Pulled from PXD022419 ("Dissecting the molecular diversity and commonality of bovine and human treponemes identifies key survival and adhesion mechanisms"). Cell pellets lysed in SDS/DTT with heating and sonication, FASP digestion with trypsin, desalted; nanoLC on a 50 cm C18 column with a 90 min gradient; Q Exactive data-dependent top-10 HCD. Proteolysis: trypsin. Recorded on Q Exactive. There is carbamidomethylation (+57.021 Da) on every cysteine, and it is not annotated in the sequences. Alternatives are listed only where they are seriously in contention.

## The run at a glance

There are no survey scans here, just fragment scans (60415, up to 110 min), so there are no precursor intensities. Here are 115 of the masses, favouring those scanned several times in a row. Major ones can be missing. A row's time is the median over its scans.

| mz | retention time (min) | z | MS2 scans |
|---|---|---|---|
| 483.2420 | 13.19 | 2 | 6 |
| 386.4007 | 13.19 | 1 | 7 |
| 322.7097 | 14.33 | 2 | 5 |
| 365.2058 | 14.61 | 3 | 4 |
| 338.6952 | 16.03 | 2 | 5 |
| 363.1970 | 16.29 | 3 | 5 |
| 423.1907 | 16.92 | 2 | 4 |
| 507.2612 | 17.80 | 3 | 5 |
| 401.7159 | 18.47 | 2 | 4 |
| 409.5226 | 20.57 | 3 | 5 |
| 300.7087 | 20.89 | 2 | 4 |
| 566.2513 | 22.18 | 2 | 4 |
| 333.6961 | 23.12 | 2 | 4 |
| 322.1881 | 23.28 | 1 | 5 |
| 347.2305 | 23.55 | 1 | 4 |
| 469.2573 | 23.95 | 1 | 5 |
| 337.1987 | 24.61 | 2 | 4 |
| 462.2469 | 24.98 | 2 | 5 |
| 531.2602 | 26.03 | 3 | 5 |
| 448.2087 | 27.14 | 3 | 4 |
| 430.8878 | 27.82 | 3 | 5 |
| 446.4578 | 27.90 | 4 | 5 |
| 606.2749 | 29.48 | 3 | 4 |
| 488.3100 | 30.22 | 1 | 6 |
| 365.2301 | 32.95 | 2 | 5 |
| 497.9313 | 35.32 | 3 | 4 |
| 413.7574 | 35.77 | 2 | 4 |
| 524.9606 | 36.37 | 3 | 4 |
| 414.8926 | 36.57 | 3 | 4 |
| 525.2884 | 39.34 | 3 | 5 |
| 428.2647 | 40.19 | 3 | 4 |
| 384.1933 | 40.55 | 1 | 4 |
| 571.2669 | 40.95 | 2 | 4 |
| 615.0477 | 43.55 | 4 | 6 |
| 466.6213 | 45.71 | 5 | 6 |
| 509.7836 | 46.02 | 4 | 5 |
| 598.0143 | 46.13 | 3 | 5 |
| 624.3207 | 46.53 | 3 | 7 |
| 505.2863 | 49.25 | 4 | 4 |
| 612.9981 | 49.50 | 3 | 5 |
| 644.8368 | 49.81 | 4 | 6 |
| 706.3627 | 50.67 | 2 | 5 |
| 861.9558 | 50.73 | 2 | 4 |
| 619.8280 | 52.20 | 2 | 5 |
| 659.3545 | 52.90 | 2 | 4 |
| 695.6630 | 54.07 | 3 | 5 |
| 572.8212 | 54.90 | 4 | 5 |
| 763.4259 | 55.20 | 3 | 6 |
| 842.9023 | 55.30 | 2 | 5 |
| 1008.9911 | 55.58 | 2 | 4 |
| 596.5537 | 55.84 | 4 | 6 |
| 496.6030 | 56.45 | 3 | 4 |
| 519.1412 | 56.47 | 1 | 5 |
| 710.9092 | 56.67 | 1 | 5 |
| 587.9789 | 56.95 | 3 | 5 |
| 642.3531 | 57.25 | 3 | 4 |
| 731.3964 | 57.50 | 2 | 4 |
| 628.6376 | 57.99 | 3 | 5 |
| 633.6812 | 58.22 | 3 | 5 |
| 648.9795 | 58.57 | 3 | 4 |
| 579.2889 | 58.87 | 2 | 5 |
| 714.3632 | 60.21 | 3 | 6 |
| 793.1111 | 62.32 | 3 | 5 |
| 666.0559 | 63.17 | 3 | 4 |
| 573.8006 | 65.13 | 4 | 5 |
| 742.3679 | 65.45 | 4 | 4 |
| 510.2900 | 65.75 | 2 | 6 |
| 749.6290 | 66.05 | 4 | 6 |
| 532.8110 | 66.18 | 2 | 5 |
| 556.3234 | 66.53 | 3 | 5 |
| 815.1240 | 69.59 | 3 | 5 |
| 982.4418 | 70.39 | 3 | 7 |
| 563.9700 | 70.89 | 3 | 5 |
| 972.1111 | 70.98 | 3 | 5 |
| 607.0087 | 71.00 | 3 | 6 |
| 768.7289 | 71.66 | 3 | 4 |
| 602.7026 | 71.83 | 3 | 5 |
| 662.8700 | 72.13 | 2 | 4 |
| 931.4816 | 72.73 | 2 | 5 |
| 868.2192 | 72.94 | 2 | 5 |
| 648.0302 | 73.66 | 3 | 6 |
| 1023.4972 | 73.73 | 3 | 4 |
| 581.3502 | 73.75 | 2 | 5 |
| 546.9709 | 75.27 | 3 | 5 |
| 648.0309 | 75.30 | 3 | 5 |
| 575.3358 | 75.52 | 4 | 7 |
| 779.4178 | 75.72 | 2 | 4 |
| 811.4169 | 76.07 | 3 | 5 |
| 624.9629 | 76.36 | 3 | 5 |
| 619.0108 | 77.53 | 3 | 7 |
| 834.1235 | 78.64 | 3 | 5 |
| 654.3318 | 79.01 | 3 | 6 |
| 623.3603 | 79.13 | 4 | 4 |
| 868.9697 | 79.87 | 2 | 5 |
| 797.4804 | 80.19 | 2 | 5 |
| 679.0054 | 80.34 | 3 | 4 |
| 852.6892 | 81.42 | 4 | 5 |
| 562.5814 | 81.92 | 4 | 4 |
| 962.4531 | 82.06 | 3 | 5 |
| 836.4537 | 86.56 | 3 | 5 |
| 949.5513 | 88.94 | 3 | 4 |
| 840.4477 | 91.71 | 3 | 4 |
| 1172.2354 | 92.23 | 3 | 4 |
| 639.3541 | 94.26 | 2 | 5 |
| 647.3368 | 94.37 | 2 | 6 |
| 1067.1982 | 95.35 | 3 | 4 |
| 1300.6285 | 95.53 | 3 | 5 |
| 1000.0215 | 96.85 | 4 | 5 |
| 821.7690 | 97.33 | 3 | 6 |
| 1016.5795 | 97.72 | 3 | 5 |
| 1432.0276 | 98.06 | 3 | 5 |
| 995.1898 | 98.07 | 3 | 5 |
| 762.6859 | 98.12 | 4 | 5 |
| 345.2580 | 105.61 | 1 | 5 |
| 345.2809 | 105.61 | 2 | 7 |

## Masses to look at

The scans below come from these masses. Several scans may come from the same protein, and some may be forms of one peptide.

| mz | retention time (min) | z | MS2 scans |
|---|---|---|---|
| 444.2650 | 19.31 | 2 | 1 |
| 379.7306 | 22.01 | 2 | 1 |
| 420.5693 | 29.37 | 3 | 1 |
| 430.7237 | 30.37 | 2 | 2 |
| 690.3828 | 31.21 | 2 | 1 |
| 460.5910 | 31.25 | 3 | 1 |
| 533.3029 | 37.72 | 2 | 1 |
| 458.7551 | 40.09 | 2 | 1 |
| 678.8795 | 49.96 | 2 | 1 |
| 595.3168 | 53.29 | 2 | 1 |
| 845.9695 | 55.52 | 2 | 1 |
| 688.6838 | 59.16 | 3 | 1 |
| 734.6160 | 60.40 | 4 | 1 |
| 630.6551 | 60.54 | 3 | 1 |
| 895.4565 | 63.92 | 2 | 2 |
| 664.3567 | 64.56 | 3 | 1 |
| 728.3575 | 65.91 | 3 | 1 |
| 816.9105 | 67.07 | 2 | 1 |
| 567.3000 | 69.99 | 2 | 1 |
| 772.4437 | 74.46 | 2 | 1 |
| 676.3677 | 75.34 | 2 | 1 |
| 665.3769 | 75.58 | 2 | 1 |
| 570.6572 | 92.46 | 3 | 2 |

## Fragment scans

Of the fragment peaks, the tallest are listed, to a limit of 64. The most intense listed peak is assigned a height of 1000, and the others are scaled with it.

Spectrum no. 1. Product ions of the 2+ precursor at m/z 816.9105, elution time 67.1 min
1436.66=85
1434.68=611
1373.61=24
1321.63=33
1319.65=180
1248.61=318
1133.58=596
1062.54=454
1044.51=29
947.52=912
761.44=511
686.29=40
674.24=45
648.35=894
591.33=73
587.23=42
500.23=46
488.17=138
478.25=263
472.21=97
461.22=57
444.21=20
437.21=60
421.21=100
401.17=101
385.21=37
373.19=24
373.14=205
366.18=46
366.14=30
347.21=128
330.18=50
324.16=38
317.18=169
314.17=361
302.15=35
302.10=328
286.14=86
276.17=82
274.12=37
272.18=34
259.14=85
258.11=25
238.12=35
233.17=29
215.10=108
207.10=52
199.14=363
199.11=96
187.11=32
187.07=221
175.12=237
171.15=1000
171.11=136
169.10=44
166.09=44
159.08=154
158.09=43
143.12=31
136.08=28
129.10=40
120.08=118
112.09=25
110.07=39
Explained peaks: 175.12 is y1 +R; 276.17 is y2 +T; 347.21 is y3 +A; 478.25 is y4 +M; 591.33 is y5 +I; 648.35 is y6 +G; 761.44 is y7 +I; 947.52 is y8 +W; 1062.54 is y9 +D; 1133.58 is y10 +A; 1248.61 is y11 +D; 1319.65 is y12 +A; 1434.68 is y13 +D; 199.14 is b2 +VV; 314.17 is b3 +D; 385.21 is b4 +A; 500.23 is b5 +D; 158.09 is y1-NH3; 259.14 is y2-NH3; 330.18 is y3-NH3; 461.22 is y4-NH3; 171.15 is a2; 143.12 is internal-IG-CO; 159.08 is internal-DA-CO; 171.11 is internal-IG; 187.07 is internal-DA; 187.11 is internal-VD-CO; 215.10 is internal-VD; 258.11 is internal-ADA; 286.14 is internal-VDA; 302.10 is internal-DAD; 302.15 is internal-GIM; 373.14 is internal-DADA; 373.19 is internal-GIMA; 401.17 is internal-VDAD; 112.09 is Imm-R-NH3
Proposed peptides: {"VVDADADWIGIMATR": 0.99}
Protein: Uridylate kinase (FUT82_03945, A0A0B7GRS4, Treponema phagedenis)

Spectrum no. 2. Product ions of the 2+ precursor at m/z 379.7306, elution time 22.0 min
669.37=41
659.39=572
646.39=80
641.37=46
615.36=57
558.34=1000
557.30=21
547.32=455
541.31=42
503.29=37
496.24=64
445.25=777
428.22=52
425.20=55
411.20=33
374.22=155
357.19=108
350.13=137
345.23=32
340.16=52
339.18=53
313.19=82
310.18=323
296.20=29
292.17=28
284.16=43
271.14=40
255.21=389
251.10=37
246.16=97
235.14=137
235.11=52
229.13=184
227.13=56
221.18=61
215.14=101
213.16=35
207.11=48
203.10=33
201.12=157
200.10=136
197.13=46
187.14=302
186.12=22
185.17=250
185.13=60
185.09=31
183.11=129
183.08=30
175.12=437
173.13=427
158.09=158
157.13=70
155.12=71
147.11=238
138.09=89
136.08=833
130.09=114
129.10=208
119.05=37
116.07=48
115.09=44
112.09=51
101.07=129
Explained peaks: 175.12 is y1 +R; 246.16 is y2 +A; 374.22 is y3 +Q; 445.25 is y4 +A; 558.34 is y5 +L; 659.39 is y6 +T; 201.12 is b2 +VT; 158.09 is y1-NH3; 229.13 is y2-NH3; 357.19 is y3-NH3; 428.22 is y4-NH3; 541.31 is y5-NH3; 641.37 is y6-H2O; 183.11 is b2-H2O; 296.20 is b3-H2O; 173.13 is a2; 157.13 is internal-LA-CO; 185.13 is internal-LA; 187.14 is internal-TL-CO; 197.13 is internal-TL-H2O; 200.10 is internal-AQ; 215.14 is internal-TL; 271.14 is internal-AQA; 313.19 is internal-LAQ; 101.07 is Imm-Q; 112.09 is Imm-R-NH3
Proposed peptides: {"VTLAQAR": 0.99}
Protein: DUF2764 family protein (FUT82_04640, A0A0B7GUT4, Treponema phagedenis)

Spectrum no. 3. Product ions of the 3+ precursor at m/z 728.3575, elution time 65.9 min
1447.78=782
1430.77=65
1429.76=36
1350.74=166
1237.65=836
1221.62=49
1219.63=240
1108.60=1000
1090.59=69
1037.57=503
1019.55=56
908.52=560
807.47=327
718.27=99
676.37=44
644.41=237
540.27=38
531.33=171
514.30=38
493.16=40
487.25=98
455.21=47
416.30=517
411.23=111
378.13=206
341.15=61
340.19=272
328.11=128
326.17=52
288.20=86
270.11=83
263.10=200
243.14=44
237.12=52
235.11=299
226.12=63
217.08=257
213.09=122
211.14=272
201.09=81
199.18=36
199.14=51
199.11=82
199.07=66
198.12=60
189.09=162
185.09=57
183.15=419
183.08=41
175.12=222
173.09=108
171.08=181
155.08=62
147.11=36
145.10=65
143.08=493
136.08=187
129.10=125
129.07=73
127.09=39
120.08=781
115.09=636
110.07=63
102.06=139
Explained peaks: 175.12 is y1 +R; 288.20 is y2 +L; 416.30 is y3 +K; 531.33 is y4 +D; 644.41 is y5 +L; 807.47 is y6 +Y; 908.52 is y7 +T; 1037.57 is y8 +E; 1108.60 is y9 +A; 1237.65 is y10 +E; 1350.74 is y11 +L; 1447.78 is y12 +P; 143.08 is b2 +AA; 514.30 is y4-NH3; 1019.55 is y8-H2O; 1090.59 is y9-H2O; 1219.63 is y10-H2O; 1429.76 is y12-H2O; 1430.77 is y12-NH3; 226.12 is b3-H2O; 341.15 is b4-H2O; 718.27 is b7-H2O; 115.09 is a2; 145.10 is internal-AT-CO; 155.08 is internal-AT-H2O; 173.09 is internal-AT; 183.08 is internal-EA-H2O; 183.15 is internal-PL-CO; 185.09 is internal-DP-CO; 189.09 is internal-TD-CO; 199.07 is internal-TD-H2O; 201.09 is internal-EA; 211.14 is internal-PL; 213.09 is internal-DP; 217.08 is internal-TD; 235.11 is internal-DF-CO; 243.14 is internal-LE; 263.10 is internal-DF; 326.17 is internal-DPL; 328.11 is internal-DDP; 340.19 is internal-PLE; 378.13 is internal-DFD; 411.23 is internal-PLEA; 455.21 is internal-DPLE; 493.16 is internal-DFDD; 540.27 is internal-PLEAE; 102.06 is Imm-E; 120.08 is Imm-F; 136.08 is Imm-Y
Proposed peptides: {"AATDFDDPLEAETYLDKLR": 0.99}
Protein: DUF2764 family protein (FUT82_04640, A0A0B7GUT4, Treponema phagedenis)

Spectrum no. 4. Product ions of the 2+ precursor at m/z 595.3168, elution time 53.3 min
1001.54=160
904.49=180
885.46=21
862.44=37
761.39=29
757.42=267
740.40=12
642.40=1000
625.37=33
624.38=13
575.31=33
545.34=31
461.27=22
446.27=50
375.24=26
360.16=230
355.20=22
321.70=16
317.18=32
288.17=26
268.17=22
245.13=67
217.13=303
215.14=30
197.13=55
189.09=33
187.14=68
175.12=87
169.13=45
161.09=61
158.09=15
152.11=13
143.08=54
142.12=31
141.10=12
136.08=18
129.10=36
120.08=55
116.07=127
Explained peaks: 175.12 is y1 +R; 375.24 is y3 +SL; 446.27 is y4 +A; 545.34 is y5 +V; 642.40 is y6 +P; 321.70 is y6²⁺; 757.42 is y7 +D; 904.49 is y8 +F; 1001.54 is y9 +P; 189.09 is b2 +ST; 158.09 is y1-NH3; 624.38 is y6-H2O; 625.37 is y6-NH3; 740.40 is y7-NH3; 161.09 is a2; 169.13 is internal-PV-CO; 197.13 is internal-PV; 217.13 is internal-PF-CO; 245.13 is internal-PF; 268.17 is internal-PVA; 355.20 is internal-PVAS; 360.16 is internal-PFD; 120.08 is Imm-F
Proposed peptides: {"STPFDPVASLR": 0.99}
Protein: Uridylate kinase (FUT82_03945, A0A0B7GRS4, Treponema phagedenis)

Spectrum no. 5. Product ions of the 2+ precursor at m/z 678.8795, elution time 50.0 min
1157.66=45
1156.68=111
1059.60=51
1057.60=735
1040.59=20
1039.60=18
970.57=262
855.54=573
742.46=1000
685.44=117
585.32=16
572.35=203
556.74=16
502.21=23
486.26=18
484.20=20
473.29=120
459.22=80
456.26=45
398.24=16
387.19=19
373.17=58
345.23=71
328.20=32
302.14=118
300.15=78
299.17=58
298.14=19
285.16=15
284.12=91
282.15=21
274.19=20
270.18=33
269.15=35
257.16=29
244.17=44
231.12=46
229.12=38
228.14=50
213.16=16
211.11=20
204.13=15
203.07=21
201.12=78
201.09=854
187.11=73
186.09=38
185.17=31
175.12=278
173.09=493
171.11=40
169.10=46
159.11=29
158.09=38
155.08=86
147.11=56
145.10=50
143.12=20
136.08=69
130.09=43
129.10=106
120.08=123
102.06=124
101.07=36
Explained peaks: 175.12 is y1 +R; 274.19 is y2 +V; 345.23 is y3 +A; 473.29 is y4 +Q; 572.35 is y5 +V; 685.44 is y6 +L; 742.46 is y7 +G; 855.54 is y8 +I; 970.57 is y9 +D; 1057.60 is y10 +S; 1156.68 is y11 +V; 201.09 is b2 +AE; 300.15 is b3 +V; 387.19 is b4 +S; 502.21 is b5 +D; 158.09 is y1-NH3; 257.16 is y2-NH3; 328.20 is y3-NH3; 456.26 is y4-NH3; 282.15 is b3-H2O; 484.20 is b5-H2O; 173.09 is a2; 143.12 is internal-IG-CO; 159.11 is internal-VS-CO; 169.10 is internal-VS-H2O; 171.11 is internal-IG; 185.17 is internal-LV-CO; 187.11 is internal-VS; 201.12 is internal-EV-CO; 203.07 is internal-SD; 211.11 is internal-EV-H2O; 213.16 is internal-LV; 228.14 is internal-VQ; 229.12 is internal-EV; 270.18 is internal-GLV; 284.12 is internal-VSD-H2O; 299.17 is internal-VQA; 302.14 is internal-VSD; 373.17 is internal-SDIG; 398.24 is internal-GLVQ; 101.07 is Imm-Q; 102.06 is Imm-E
Proposed peptides: {"AEVSDIGLVQAVR": 0.99}
Protein: DUF2764 family protein (FUT82_04640, A0A0B7GUT4, Treponema phagedenis)

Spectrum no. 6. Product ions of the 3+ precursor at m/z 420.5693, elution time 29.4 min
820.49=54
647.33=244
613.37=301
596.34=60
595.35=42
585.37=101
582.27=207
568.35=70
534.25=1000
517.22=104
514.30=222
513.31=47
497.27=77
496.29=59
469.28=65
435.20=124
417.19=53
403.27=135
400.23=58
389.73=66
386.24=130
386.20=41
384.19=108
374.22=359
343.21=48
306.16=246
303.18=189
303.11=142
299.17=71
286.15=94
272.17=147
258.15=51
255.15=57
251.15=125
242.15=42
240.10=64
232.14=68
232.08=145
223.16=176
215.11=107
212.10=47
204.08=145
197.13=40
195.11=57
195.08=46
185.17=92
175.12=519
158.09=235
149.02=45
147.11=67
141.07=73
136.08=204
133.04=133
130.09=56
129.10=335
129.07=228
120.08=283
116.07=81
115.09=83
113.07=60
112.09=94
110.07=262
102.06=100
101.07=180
Explained peaks: 175.12 is y1 +R; 232.14 is y2 +G; 303.18 is y3 +A; 374.22 is y4 +A; 534.25 is y5 +C; 647.33 is y6 +I; 386.24 is b4; 514.30 is b5 +Q; 613.37 is b6 +V; 158.09 is y1-NH3; 215.11 is y2-NH3; 286.15 is y3-NH3; 517.22 is y5-NH3; 255.15 is b3-H2O; 496.29 is b5-H2O; 497.27 is b5-NH3; 595.35 is b6-H2O; 596.34 is b6-NH3; 585.37 is a6; 129.07 is internal-AG; 204.08 is internal-CA-CO; 232.08 is internal-CA; 242.15 is internal-IQ; 258.15 is internal-SGI; 299.17 is internal-GIQ; 303.11 is internal-CAA; 386.20 is internal-SGIQ; 101.07 is Imm-Q; 112.09 is Imm-R-NH3; 133.04 is Imm-C(cam)
Proposed peptides: {"KSGIQVICAAGR": 0.99}
Protein: Uridylate kinase (FUT82_03945, A0A0B7GRS4, Treponema phagedenis)

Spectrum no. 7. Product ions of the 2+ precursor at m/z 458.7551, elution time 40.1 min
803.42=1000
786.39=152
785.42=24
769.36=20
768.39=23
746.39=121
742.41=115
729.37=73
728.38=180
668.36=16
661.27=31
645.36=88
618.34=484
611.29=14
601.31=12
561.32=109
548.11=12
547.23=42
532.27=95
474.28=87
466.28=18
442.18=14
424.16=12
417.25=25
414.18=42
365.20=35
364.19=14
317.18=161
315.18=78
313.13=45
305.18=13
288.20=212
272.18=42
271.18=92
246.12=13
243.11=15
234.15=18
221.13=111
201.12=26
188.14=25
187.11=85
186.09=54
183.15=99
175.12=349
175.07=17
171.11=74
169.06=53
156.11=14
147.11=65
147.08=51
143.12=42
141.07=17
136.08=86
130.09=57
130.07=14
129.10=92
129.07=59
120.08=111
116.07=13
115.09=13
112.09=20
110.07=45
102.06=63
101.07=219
Explained peaks: 175.12 is y1 +R; 288.20 is y2 +L; 474.28 is y3 +W; 561.32 is y4 +S; 618.34 is y5 +G; 746.39 is y6 +Q; 803.42 is y7 +G; 171.11 is b2 +IG; 601.31 is y5-NH3; 728.38 is y6-H2O; 729.37 is y6-NH3; 785.42 is y7-H2O; 786.39 is y7-NH3; 611.29 is b6-H2O; 143.12 is a2; 271.18 is a3; 186.09 is internal-GQ; 243.11 is internal-GQG; 112.09 is Imm-R-NH3
Proposed peptides: {"IGQGSWLR": 0.99}
Protein: Diadenylate cyclase (dacA, A0A0B7GTL5, Treponema phagedenis)

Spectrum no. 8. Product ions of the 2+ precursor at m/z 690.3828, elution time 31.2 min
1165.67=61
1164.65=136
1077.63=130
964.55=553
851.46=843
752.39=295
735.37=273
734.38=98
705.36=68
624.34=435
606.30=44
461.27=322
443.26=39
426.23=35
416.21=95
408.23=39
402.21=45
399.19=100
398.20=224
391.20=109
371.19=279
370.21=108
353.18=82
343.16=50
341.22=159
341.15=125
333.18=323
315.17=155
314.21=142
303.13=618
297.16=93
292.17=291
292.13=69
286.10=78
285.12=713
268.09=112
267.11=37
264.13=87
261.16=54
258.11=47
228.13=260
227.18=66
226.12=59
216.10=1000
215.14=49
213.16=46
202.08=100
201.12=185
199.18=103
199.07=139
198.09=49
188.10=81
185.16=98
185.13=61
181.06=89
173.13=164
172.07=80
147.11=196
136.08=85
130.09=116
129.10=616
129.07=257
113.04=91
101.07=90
Explained peaks: 147.11 is y1 +K; 333.18 is y3 +GE; 461.27 is y4 +K; 624.34 is y5 +Y; 752.39 is y6 +Q; 851.46 is y7 +V; 426.23 is y7²⁺; 964.55 is y8 +I; 1077.63 is y9 +L; 1164.65 is y10 +S; 216.10 is b2 +TN; 303.13 is b3 +S; 416.21 is b4 +L; 129.10 is y1-H2O; 130.09 is y1-NH3; 315.17 is y3-H2O; 443.26 is y4-H2O; 734.38 is y6-H2O; 735.37 is y6-NH3; 198.09 is b2-H2O; 199.07 is b2-NH3; 285.12 is b3-H2O; 286.10 is b3-NH3; 398.20 is b4-H2O; 399.19 is b4-NH3; 188.10 is a2; 173.13 is internal-SL-CO; 185.16 is internal-IV-CO; 199.18 is internal-LI-CO; 201.12 is internal-SL; 202.08 is internal-NS; 213.16 is internal-IV; 227.18 is internal-LI; 228.13 is internal-VQ; 264.13 is internal-QY-CO; 292.13 is internal-QY; 292.17 is internal-YK; 314.21 is internal-SLI; 341.22 is internal-IVQ; 391.20 is internal-VQY; 101.07 is Imm-Q; 136.08 is Imm-Y
Proposed peptides: {"TNSLIVQYKGEK": 0.99}
Protein: Lipoprotein (FUT82_01820, A0AAF1DBI8, Treponema phagedenis)

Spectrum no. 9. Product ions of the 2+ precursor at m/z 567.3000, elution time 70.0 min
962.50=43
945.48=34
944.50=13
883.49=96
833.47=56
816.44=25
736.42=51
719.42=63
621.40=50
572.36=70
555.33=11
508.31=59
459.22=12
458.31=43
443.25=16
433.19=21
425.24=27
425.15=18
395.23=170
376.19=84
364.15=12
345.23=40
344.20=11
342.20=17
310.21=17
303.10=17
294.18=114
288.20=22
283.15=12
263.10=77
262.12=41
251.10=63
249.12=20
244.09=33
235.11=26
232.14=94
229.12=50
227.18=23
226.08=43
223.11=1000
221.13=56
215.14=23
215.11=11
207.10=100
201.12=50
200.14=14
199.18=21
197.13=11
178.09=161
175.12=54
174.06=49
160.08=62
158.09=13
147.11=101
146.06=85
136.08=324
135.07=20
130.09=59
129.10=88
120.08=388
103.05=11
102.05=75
Explained peaks: 147.11 is y1 +K; 294.18 is y2 +F; 395.23 is y3 +T; 508.31 is y4 +L; 621.40 is y5 +I; 736.42 is y6 +D; 883.49 is y7 +F; 251.10 is b2 +SY; 129.10 is y1-H2O; 130.09 is y1-NH3; 223.11 is a2; 197.13 is internal-LT-H2O; 199.18 is internal-IL-CO; 201.12 is internal-DI-CO; 215.14 is internal-LT; 221.13 is internal-TF-CO; 227.18 is internal-IL; 229.12 is internal-DI; 235.11 is internal-FD-CO; 249.12 is internal-TF; 263.10 is internal-FD; 342.20 is internal-DIL; 376.19 is internal-FDI; 443.25 is internal-DILT; 120.08 is Imm-F; 136.08 is Imm-Y
Proposed peptides: {"SYFDILTFK": 0.99}
Protein: Lipoprotein (FUT82_01820, A0AAF1DBI8, Treponema phagedenis)

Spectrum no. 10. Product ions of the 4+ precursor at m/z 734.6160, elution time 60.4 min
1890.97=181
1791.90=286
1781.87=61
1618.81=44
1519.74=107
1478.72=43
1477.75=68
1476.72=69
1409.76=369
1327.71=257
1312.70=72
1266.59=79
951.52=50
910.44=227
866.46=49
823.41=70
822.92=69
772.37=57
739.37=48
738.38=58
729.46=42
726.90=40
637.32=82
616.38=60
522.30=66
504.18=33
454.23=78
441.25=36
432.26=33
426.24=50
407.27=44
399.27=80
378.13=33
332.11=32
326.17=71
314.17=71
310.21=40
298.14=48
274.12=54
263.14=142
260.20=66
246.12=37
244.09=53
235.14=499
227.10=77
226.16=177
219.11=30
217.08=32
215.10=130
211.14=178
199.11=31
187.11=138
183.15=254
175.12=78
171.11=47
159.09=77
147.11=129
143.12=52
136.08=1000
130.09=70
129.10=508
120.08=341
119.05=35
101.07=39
Explained peaks: 147.11 is y1 +K; 260.20 is y2 +I; 407.27 is y3 +F; 522.30 is y4 +D; 637.32 is y5 +D; 823.41 is y6 +W; 910.44 is y7 +S; 1266.59 is y10 +DQI; 1476.72 is y12 +PI; 263.14 is b2 +VY; 129.10 is y1-H2O; 130.09 is y1-NH3; 235.14 is a2; 298.14 is internal-PEA; 326.17 is internal-PID; 332.11 is internal-TDD; 378.13 is internal-DDF; 441.25 is internal-PKTN; 454.23 is internal-PIDQ; 504.18 is internal-SWDD; 101.07 is Imm-Q; 120.08 is Imm-F; 136.08 is Imm-Y; 159.09 is Imm-W
Proposed peptides: {"VYTDDPKTNPEAKPIDQISWDDFIK": 0.90}
Protein: Uridylate kinase (FUT82_03945, A0A0B7GRS4, Treponema phagedenis)

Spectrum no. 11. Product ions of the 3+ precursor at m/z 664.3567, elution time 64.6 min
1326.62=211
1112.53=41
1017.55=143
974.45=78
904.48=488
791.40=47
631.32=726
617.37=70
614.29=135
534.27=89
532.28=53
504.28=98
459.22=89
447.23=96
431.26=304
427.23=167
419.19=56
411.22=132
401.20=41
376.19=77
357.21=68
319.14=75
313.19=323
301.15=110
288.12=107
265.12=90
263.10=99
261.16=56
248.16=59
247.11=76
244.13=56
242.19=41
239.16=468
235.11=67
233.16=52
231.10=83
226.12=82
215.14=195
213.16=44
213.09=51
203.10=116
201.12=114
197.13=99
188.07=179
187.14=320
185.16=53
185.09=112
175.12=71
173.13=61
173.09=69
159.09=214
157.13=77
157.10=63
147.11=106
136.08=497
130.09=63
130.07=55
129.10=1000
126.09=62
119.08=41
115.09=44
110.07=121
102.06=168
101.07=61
Explained peaks: 319.14 is y2 +NW; 447.23 is y3 +K; 534.27 is y4 +S; 631.32 is y5 +P; 242.19 is b2 +IK; 357.21 is b3 +D; 504.28 is b4 +F; 617.37 is b5 +I; 904.48 is b8 +TAD; 1017.55 is b9 +I; 614.29 is y5-NH3; 244.13 is b4-NH3²⁺; 288.12 is internal-TAD; 313.19 is internal-PSK; 376.19 is internal-DFI; 401.20 is internal-ITAD; 427.23 is internal-PSKN; 102.06 is Imm-E; 159.09 is Imm-W
Proposed peptides: {"IKDFITADILTEPSKNW": 0.99}
Protein: Lipoprotein (FUT82_01820, A0AAF1DBI8, Treponema phagedenis)

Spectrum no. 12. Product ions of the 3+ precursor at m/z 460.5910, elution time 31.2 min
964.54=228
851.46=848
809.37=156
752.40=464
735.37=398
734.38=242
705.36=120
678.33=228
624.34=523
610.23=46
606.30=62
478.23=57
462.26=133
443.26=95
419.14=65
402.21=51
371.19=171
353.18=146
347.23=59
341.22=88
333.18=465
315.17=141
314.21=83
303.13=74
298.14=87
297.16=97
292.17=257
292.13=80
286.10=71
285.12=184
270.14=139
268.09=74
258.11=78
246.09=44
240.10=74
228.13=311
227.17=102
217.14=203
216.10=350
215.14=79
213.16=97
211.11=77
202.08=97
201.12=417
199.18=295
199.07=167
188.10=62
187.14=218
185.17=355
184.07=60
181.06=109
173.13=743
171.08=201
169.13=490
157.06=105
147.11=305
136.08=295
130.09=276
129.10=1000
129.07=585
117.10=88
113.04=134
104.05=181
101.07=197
The same neutral mass as scan 8, in a different charge state and at about the same time. The peaks in common include scan 8's b2, b3, y1, y3, y5, y6, y7 and y8.
Explained peaks: 147.11 is y1 +K; 333.18 is y3 +GE; 624.34 is y5 +YK; 752.40 is y6 +Q; 851.46 is y7 +V; 964.54 is y8 +I; 216.10 is b2 +TN; 303.13 is b3 +S; 129.10 is y1-H2O; 130.09 is y1-NH3; 315.17 is y3-H2O; 443.26 is y4-H2O; 734.38 is y6-H2O; 735.37 is y6-NH3; 199.07 is b2-NH3; 285.12 is b3-H2O; 286.10 is b3-NH3; 188.10 is a2; 314.21 is internal-SLI; 341.22 is internal-IVQ; 478.23 is internal-YKGE; 101.07 is Imm-Q; 136.08 is Imm-Y
Proposed peptides: {"TNSLIVQYKGEK": 0.99}
Protein: Lipoprotein (FUT82_01820, A0AAF1DBI8, Treponema phagedenis)

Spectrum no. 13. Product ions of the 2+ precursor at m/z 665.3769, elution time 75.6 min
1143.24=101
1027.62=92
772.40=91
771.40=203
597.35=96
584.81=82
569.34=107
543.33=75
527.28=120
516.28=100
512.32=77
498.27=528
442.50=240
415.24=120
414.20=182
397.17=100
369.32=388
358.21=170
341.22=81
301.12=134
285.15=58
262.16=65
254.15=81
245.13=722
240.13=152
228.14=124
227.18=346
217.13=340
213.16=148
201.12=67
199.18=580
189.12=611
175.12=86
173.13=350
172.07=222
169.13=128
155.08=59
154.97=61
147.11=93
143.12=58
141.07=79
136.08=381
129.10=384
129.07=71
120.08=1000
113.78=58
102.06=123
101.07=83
Explained peaks: 189.12 is y2 +IG; 227.18 is b2 +IL; 341.22 is b3 +N; 527.28 is b5 +GE; 771.40 is b7 +PF; 199.18 is a2; 285.15 is internal-LNG; 301.12 is internal-NGE; 358.21 is internal-PFI; 414.20 is internal-LNGE; 415.24 is internal-PFIG; 516.28 is internal-PFIGT; 102.06 is Imm-E; 120.08 is Imm-F
Proposed peptides: {"ILNGEPFIGTVIG": 0.90}
Protein: Uridylate kinase (FUT82_03945, A0A0B7GRS4, Treponema phagedenis)

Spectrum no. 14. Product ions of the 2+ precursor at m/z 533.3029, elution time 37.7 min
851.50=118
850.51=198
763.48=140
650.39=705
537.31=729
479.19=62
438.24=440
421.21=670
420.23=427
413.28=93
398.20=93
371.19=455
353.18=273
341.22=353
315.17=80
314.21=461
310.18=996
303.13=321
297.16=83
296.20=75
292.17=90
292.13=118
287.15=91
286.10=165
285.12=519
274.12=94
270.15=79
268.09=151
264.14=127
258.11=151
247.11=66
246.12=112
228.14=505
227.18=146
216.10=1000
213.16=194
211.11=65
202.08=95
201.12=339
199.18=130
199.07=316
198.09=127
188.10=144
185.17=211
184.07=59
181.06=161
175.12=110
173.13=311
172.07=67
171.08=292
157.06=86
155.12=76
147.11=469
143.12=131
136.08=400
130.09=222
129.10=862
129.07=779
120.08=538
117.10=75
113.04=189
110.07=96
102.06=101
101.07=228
Relative to scan 8, the neutral mass is about 314.16 Da lighter. Recurring here: that scan's b2, b3 and y1. Shifted by that mass: scan 8's y5 to 310.18 (y2 here), y6 to 438.24 (y3 here), y7 to 537.31 (y4 here), y8 to 650.39 (y5 here), y9 to 763.48 (y6 here).
Explained peaks: 147.11 is y1 +K; 310.18 is y2 +Y; 438.24 is y3 +Q; 537.31 is y4 +V; 650.39 is y5 +I; 763.48 is y6 +L; 850.51 is y7 +S; 216.10 is b2 +TN; 303.13 is b3 +S; 129.10 is y1-H2O; 130.09 is y1-NH3; 292.17 is y2-H2O; 420.23 is y3-H2O; 421.21 is y3-NH3; 198.09 is b2-H2O; 199.07 is b2-NH3; 285.12 is b3-H2O; 398.20 is b4-H2O; 188.10 is a2; 173.13 is internal-SL-CO; 184.07 is internal-NS-H2O; 185.17 is internal-IV-CO; 199.18 is internal-LI-CO; 201.12 is internal-SL; 202.08 is internal-NS; 213.16 is internal-IV; 227.18 is internal-LI; 228.14 is internal-VQ; 264.14 is internal-QY-CO; 292.13 is internal-QY; 296.20 is internal-SLI-H2O; 297.16 is internal-NSL-H2O; 314.21 is internal-SLI; 315.17 is internal-NSL; 341.22 is internal-IVQ; 413.28 is internal-SLIV; 101.07 is Imm-Q; 136.08 is Imm-Y
Proposed peptides: {"TNSLIVQYK": 0.99}
Protein: Lipoprotein (FUT82_01820, A0AAF1DBI8, Treponema phagedenis)

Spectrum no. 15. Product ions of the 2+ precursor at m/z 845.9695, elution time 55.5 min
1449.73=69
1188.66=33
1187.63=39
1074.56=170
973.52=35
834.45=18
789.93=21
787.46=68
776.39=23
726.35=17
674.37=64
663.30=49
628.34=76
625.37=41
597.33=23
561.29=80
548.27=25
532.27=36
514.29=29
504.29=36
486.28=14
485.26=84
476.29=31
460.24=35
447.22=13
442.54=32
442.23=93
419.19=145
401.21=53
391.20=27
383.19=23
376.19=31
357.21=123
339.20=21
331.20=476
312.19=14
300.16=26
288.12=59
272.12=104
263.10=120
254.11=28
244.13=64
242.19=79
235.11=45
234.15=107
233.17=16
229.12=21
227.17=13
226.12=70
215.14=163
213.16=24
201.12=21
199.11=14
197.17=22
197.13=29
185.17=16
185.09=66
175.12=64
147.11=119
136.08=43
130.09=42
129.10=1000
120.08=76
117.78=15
Relative to scan 11, this peptide measures about 300.12 Da lighter. Recurring here: that scan's b2, b3 and b4. Moved by the same mass: scan 11's y3 to 147.11 (y1 here), y4 to 234.15 (y2 here), y5 to 331.20 (y3 here).
Explained peaks: 147.11 is y1 +K; 234.15 is y2 +S; 331.20 is y3 +P; 460.24 is y4 +E; 561.29 is y5 +T; 674.37 is y6 +L; 787.46 is y7 +I; 973.52 is y9 +AD; 1074.56 is y10 +T; 1187.63 is y11 +I; 1449.73 is y13 +DF; 242.19 is b2 +IK; 357.21 is b3 +D; 504.29 is b4 +F; 129.10 is y1-H2O; 130.09 is y1-NH3; 442.23 is y4-H2O; 339.20 is b3-H2O; 486.28 is b4-H2O; 476.29 is a4; 288.12 is internal-TAD; 300.16 is internal-ADI; 376.19 is internal-DFI; 391.20 is internal-KDF; 401.21 is internal-ITAD; 120.08 is Imm-F
Proposed peptides: {"IKDFITADILTEPSK": 0.99}
Protein: Lipoprotein (FUT82_01820, A0AAF1DBI8, Treponema phagedenis)

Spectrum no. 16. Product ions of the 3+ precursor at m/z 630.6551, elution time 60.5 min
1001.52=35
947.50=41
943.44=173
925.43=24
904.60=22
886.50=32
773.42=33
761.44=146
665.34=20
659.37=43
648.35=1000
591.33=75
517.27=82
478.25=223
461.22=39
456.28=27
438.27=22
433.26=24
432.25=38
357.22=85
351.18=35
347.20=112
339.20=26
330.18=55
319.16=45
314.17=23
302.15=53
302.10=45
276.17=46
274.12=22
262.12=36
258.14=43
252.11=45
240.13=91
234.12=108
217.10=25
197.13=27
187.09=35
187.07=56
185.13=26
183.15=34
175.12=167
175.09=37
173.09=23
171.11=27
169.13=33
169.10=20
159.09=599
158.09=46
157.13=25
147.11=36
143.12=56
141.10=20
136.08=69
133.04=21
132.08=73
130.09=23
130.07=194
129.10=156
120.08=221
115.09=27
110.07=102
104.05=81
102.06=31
Compared with scan 1, this peptide measures about 257.14 Da heavier. Recurring here: that scan's y1, y2, y3, y4, y5, y6, y7 and y8. Shifted by that mass: that scan's b2 to 456.28 (b4 here).
Explained peaks: 175.12 is y1 +R; 276.17 is y2 +T; 347.20 is y3 +A; 478.25 is y4 +M; 591.33 is y5 +I; 648.35 is y6 +G; 761.44 is y7 +I; 947.50 is y8 +W; 258.14 is b2 +EK; 357.22 is b3 +V; 456.28 is b4 +V; 943.44 is b9; 158.09 is y1-NH3; 330.18 is y3-NH3; 461.22 is y4-NH3; 240.13 is b2-H2O; 339.20 is b3-H2O; 438.27 is b4-H2O; 925.43 is b9-H2O; 102.06 is a1; 143.12 is internal-IG-CO; 171.11 is internal-IG; 173.09 is internal-AT; 187.07 is internal-DA; 302.10 is internal-DAD; 302.15 is internal-GIM; 314.17 is internal-VVD; 104.05 is Imm-M; 159.09 is Imm-W
Proposed peptides: {"EKVVDADADWIGIMATR": 0.99}
Protein: Uridylate kinase (FUT82_03945, A0A0B7GRS4, Treponema phagedenis)

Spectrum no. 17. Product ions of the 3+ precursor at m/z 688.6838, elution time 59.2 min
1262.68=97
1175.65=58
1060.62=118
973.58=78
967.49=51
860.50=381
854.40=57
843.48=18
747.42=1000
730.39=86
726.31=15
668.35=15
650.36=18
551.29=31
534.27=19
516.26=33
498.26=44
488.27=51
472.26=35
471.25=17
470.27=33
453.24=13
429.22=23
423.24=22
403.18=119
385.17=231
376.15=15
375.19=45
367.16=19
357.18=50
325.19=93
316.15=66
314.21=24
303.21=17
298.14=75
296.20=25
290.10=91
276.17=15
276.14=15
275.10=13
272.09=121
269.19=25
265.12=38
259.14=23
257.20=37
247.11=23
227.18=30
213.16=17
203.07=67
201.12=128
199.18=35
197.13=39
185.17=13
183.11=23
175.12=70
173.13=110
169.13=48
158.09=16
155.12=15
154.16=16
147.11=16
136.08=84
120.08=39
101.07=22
Explained peaks: 147.11 is y1 +K; 303.21 is y2 +R; 854.40 is y7; 967.49 is y8 +L; 275.10 is b2-H2O; 376.15 is b3-H2O; 265.12 is a2; 136.08 is Imm-Y
Proposed peptides: {"EYTVLYNTILGESYDRK": 0.90}
Protein: DUF2764 family protein (FUT82_04640, A0A0B7GUT4, Treponema phagedenis)
Looks chimeric with: ISDSIIPVQFTR (2+, m/z 688.39): 175.12 is y1; 201.12 is b2; 276.17 is y2; 316.15 is b3; 403.18 is b4; 423.24 is y3; 516.26 is b5; 551.29 is y4; 650.36 is y5; 747.42 is y6; 860.50 is y7; 973.58 is y8; 1060.62 is y9; 1175.65 is y10; 1262.68 is y11

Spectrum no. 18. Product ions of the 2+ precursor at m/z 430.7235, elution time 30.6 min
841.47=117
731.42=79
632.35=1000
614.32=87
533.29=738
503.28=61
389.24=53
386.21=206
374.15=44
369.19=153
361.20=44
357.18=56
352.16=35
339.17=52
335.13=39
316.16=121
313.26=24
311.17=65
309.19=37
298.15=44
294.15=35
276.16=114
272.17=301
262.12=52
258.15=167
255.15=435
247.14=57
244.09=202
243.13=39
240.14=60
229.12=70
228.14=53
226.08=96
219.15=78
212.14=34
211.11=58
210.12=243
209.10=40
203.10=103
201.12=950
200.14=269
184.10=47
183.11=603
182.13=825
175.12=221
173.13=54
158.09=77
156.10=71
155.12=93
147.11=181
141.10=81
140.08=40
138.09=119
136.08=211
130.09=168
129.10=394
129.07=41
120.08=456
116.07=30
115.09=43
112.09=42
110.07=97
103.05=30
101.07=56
Explained peaks: 147.11 is y1 +K; 276.16 is y2 +E; 389.24 is y3 +I; 503.28 is y4 +N; 229.12 is b2 +DL; 129.10 is y1-H2O; 130.09 is y1-NH3; 258.15 is y2-H2O; 614.32 is y5-H2O; 211.11 is b2-H2O; 201.12 is a2
Proposed peptides: {"DLENIEK": 0.55, "EVENLEK": 0.30}
Different peptides fit this precursor.
Protein: Uridylate kinase (FUT82_03945, A0A0B7GRS4, Treponema phagedenis), if the peptide is right
Looks chimeric with: QVVFNPR (2+, m/z 430.24): 175.12 is y1; 228.14 is b2; 272.17 is y2; 386.21 is y3; 533.29 is y4; 632.35 is y5; 731.42 is y6

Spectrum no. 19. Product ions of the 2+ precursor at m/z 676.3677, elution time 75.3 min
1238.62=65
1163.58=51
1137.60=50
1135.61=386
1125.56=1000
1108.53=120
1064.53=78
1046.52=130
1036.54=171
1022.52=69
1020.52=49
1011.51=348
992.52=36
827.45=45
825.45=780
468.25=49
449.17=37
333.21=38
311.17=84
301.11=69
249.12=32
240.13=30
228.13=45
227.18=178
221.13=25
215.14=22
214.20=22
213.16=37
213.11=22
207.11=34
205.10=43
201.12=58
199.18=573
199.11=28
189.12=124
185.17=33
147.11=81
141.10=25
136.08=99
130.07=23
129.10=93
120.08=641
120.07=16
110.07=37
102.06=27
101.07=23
Explained peaks: -
Proposed peptides: unidentified

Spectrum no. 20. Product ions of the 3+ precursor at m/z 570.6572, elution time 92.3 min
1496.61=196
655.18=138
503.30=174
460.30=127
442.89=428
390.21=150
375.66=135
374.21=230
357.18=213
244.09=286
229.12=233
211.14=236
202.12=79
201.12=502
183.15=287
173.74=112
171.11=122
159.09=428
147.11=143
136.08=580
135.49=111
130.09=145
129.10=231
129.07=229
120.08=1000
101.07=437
Explained peaks: -
Proposed peptides: no confident match

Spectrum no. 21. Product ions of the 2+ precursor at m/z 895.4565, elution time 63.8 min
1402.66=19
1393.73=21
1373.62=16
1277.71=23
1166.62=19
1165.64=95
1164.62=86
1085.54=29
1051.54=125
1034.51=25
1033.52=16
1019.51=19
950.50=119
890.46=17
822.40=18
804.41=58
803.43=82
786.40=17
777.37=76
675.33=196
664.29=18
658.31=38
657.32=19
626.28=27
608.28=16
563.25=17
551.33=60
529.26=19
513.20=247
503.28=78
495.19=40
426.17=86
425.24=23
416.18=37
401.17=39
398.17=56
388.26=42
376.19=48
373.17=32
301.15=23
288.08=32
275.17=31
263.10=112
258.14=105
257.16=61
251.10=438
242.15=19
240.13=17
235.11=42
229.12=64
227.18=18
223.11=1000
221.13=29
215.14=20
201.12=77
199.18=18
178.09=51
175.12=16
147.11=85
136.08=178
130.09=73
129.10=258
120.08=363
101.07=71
Against scan 9, the neutral mass is about 656.31 Da heavier. The peaks in common include scan 9's b2 and y1. Shifted by that mass: scan 9's y2 to 950.50 (y8 here), y3 to 1051.54 (y9 here), y5 to 1277.71 (y11 here).
Explained peaks: 147.11 is y1 +K; 275.17 is y2 +Q; 388.26 is y3 +L; 503.28 is y4 +D; 675.33 is y6 +GD; 803.43 is y7 +K; 950.50 is y8 +F; 1051.54 is y9 +T; 1277.71 is y11 +IL; 251.10 is b2 +SY; 398.17 is b3 +F; 513.20 is b4 +D; 626.28 is b5 +I; 1402.66 is b12; 822.40 is b14²⁺ +LQ; 129.10 is y1-H2O; 130.09 is y1-NH3; 257.16 is y2-H2O; 258.14 is y2-NH3; 657.32 is y6-H2O; 658.31 is y6-NH3; 786.40 is y7-NH3; 1034.51 is y9-NH3; 495.19 is b4-H2O; 608.28 is b5-H2O; 223.11 is a2; 199.18 is internal-IL-CO; 201.12 is internal-DI-CO; 215.14 is internal-LT; 227.18 is internal-IL; 229.12 is internal-DI; 235.11 is internal-FD-CO; 242.15 is internal-LQ; 263.10 is internal-FD; 288.08 is internal-GDD; 301.15 is internal-KGD; 376.19 is internal-FDI; 401.17 is internal-GDDL; 416.18 is internal-KGDD; 426.17 is internal-YFD; 101.07 is Imm-Q; 120.08 is Imm-F; 136.08 is Imm-Y
Proposed peptides: {"SYFDILTFKGDDLQK": 0.99}
Protein: Lipoprotein (FUT82_01820, A0AAF1DBI8, Treponema phagedenis)

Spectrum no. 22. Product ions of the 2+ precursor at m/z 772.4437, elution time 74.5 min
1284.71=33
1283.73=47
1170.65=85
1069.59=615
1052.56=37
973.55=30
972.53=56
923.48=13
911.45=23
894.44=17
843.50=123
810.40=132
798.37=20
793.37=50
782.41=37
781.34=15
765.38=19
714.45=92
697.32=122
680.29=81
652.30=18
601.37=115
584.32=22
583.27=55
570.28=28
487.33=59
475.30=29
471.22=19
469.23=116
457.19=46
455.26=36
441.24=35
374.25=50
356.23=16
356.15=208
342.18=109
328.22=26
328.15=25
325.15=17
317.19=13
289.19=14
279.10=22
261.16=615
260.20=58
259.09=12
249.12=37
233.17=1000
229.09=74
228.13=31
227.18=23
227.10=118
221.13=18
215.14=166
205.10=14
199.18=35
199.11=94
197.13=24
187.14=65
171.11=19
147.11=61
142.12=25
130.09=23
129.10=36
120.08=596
Explained peaks: 147.11 is y1 +K; 260.20 is y2 +L; 487.33 is y4 +NI; 601.37 is y5 +N; 714.45 is y6 +I; 843.50 is y7 +E; 972.53 is y8 +E; 1069.59 is y9 +P; 1170.65 is y10 +T; 1283.73 is y11 +I; 261.16 is b2 +FI; 374.25 is b3 +I; 475.30 is b4 +T; 129.10 is y1-H2O; 130.09 is y1-NH3; 1052.56 is y9-NH3; 356.23 is b3-H2O; 233.17 is a2; 171.11 is internal-TP-CO; 187.14 is internal-IT-CO; 197.13 is internal-IT-H2O; 199.11 is internal-TP; 199.18 is internal-II-CO; 215.14 is internal-IT; 227.10 is internal-PE; 227.18 is internal-II; 228.13 is internal-IN; 229.09 is internal-NN; 259.09 is internal-EE; 328.15 is internal-TPE; 328.22 is internal-IIT; 342.18 is internal-INN; 356.15 is internal-PEE; 441.24 is internal-ITPE; 455.26 is internal-INNI; 457.19 is internal-TPEE; 469.23 is internal-PEEI; 471.22 is internal-EINN; 583.27 is internal-PEEIN; 697.32 is internal-PEEINN; 120.08 is Imm-F
Proposed peptides: {"FIITPEEINNILK": 0.99}
Protein: Lipoprotein (FUT82_01820, A0AAF1DBI8, Treponema phagedenis)

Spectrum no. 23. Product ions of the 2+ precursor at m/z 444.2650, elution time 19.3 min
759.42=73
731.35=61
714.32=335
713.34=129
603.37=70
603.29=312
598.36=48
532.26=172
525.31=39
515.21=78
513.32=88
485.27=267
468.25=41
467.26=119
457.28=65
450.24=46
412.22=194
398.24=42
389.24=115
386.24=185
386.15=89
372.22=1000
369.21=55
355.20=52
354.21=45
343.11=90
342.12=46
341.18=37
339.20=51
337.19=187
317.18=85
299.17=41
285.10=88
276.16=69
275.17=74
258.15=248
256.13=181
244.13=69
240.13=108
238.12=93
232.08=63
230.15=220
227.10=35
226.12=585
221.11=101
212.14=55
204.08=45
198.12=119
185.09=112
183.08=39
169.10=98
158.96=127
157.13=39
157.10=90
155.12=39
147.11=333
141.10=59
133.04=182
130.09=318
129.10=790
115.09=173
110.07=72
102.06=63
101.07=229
Explained peaks: 147.11 is y1 +K; 276.16 is y2 +E; 389.24 is y3 +L; 759.42 is y7; 244.13 is b2 +KD; 129.10 is y1-H2O; 130.09 is y1-NH3; 258.15 is y2-H2O; 226.12 is b2-H2O; 227.10 is b2-NH3; 185.09 is b4-NH3²⁺; 102.06 is Imm-E
Proposed peptides: {"KDAAILEK": 0.98}
Protein: DUF2764 family protein (FUT82_04640, A0A0B7GUT4, Treponema phagedenis)
Looks chimeric with: TKSPALQACPQK (3+, m/z 443.57): 230.15 is b2; 275.17 is y2; 317.18 is b3; 372.22 is y3; 485.27 is b5; 532.26 is y4; 598.36 is b6; 603.29 is y5; 731.35 is y6

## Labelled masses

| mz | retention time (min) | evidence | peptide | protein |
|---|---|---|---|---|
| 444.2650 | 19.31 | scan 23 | KDAAILEK | DUF2764 family protein (A0A0B7GUT4) |
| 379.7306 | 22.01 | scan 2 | VTLAQAR | DUF2764 family protein (A0A0B7GUT4) |
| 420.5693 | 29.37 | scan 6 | KSGIQVICAAGR | Uridylate kinase (A0A0B7GRS4) |
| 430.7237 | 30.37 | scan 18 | DLENIEK (uncertain) | Uridylate kinase (A0A0B7GRS4), if the peptide is right |
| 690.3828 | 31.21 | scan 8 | TNSLIVQYKGEK | Lipoprotein (A0AAF1DBI8) |
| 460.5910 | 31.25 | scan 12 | TNSLIVQYKGEK | Lipoprotein (A0AAF1DBI8) |
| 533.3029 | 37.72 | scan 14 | TNSLIVQYK | Lipoprotein (A0AAF1DBI8) |
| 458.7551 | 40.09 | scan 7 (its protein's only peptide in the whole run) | IGQGSWLR | dacA (rests on one peptide) |
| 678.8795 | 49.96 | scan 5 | AEVSDIGLVQAVR | DUF2764 family protein (A0A0B7GUT4) |
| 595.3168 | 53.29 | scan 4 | STPFDPVASLR | Uridylate kinase (A0A0B7GRS4) |
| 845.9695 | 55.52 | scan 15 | IKDFITADILTEPSK | Lipoprotein (A0AAF1DBI8) |
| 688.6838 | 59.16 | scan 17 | EYTVLYNTILGESYDRK | DUF2764 family protein (A0A0B7GUT4) |
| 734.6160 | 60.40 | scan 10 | VYTDDPKTNPEAKPIDQISWDDFIK | Uridylate kinase (A0A0B7GRS4) |
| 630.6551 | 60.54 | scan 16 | EKVVDADADWIGIMATR | Uridylate kinase (A0A0B7GRS4) |
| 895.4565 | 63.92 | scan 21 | SYFDILTFKGDDLQK | Lipoprotein (A0AAF1DBI8) |
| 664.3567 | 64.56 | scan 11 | IKDFITADILTEPSKNW | Lipoprotein (A0AAF1DBI8) |
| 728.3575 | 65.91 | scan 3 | AATDFDDPLEAETYLDKLR | DUF2764 family protein (A0A0B7GUT4) |
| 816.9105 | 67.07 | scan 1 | VVDADADWIGIMATR | Uridylate kinase (A0A0B7GRS4) |
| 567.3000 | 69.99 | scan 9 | SYFDILTFK | Lipoprotein (A0AAF1DBI8) |
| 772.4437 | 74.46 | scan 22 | FIITPEEINNILK | Lipoprotein (A0AAF1DBI8) |
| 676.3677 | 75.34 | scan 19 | unlabelled | - |
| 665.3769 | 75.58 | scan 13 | ILNGEPFIGTVIG | Uridylate kinase (A0A0B7GRS4) |
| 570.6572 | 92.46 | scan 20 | unlabelled | - |

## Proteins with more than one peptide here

- Scans 1, 4, 6, 10, 13 and 16: 6 peptides of Uridylate kinase (FUT82_03945, A0A0B7GRS4, Treponema phagedenis). These scans cover residues 64-80, 149-173, 184-194, 197-208 and 216-228 of its 228 residues. Scan 18 may belong here too.
- Scans 2, 3, 5, 17 and 23: 5 peptides of DUF2764 family protein (FUT82_04640, A0A0B7GUT4, Treponema phagedenis). These scans cover residues 38-45, 74-80, 95-126 and 168-184 of its 184 residues.
- Scans 8, 9, 11, 12, 14, 15, 21 and 22: 7 peptides of Lipoprotein (FUT82_01820, A0AAF1DBI8, Treponema phagedenis). These scans cover residues 150-206 of its 206 residues.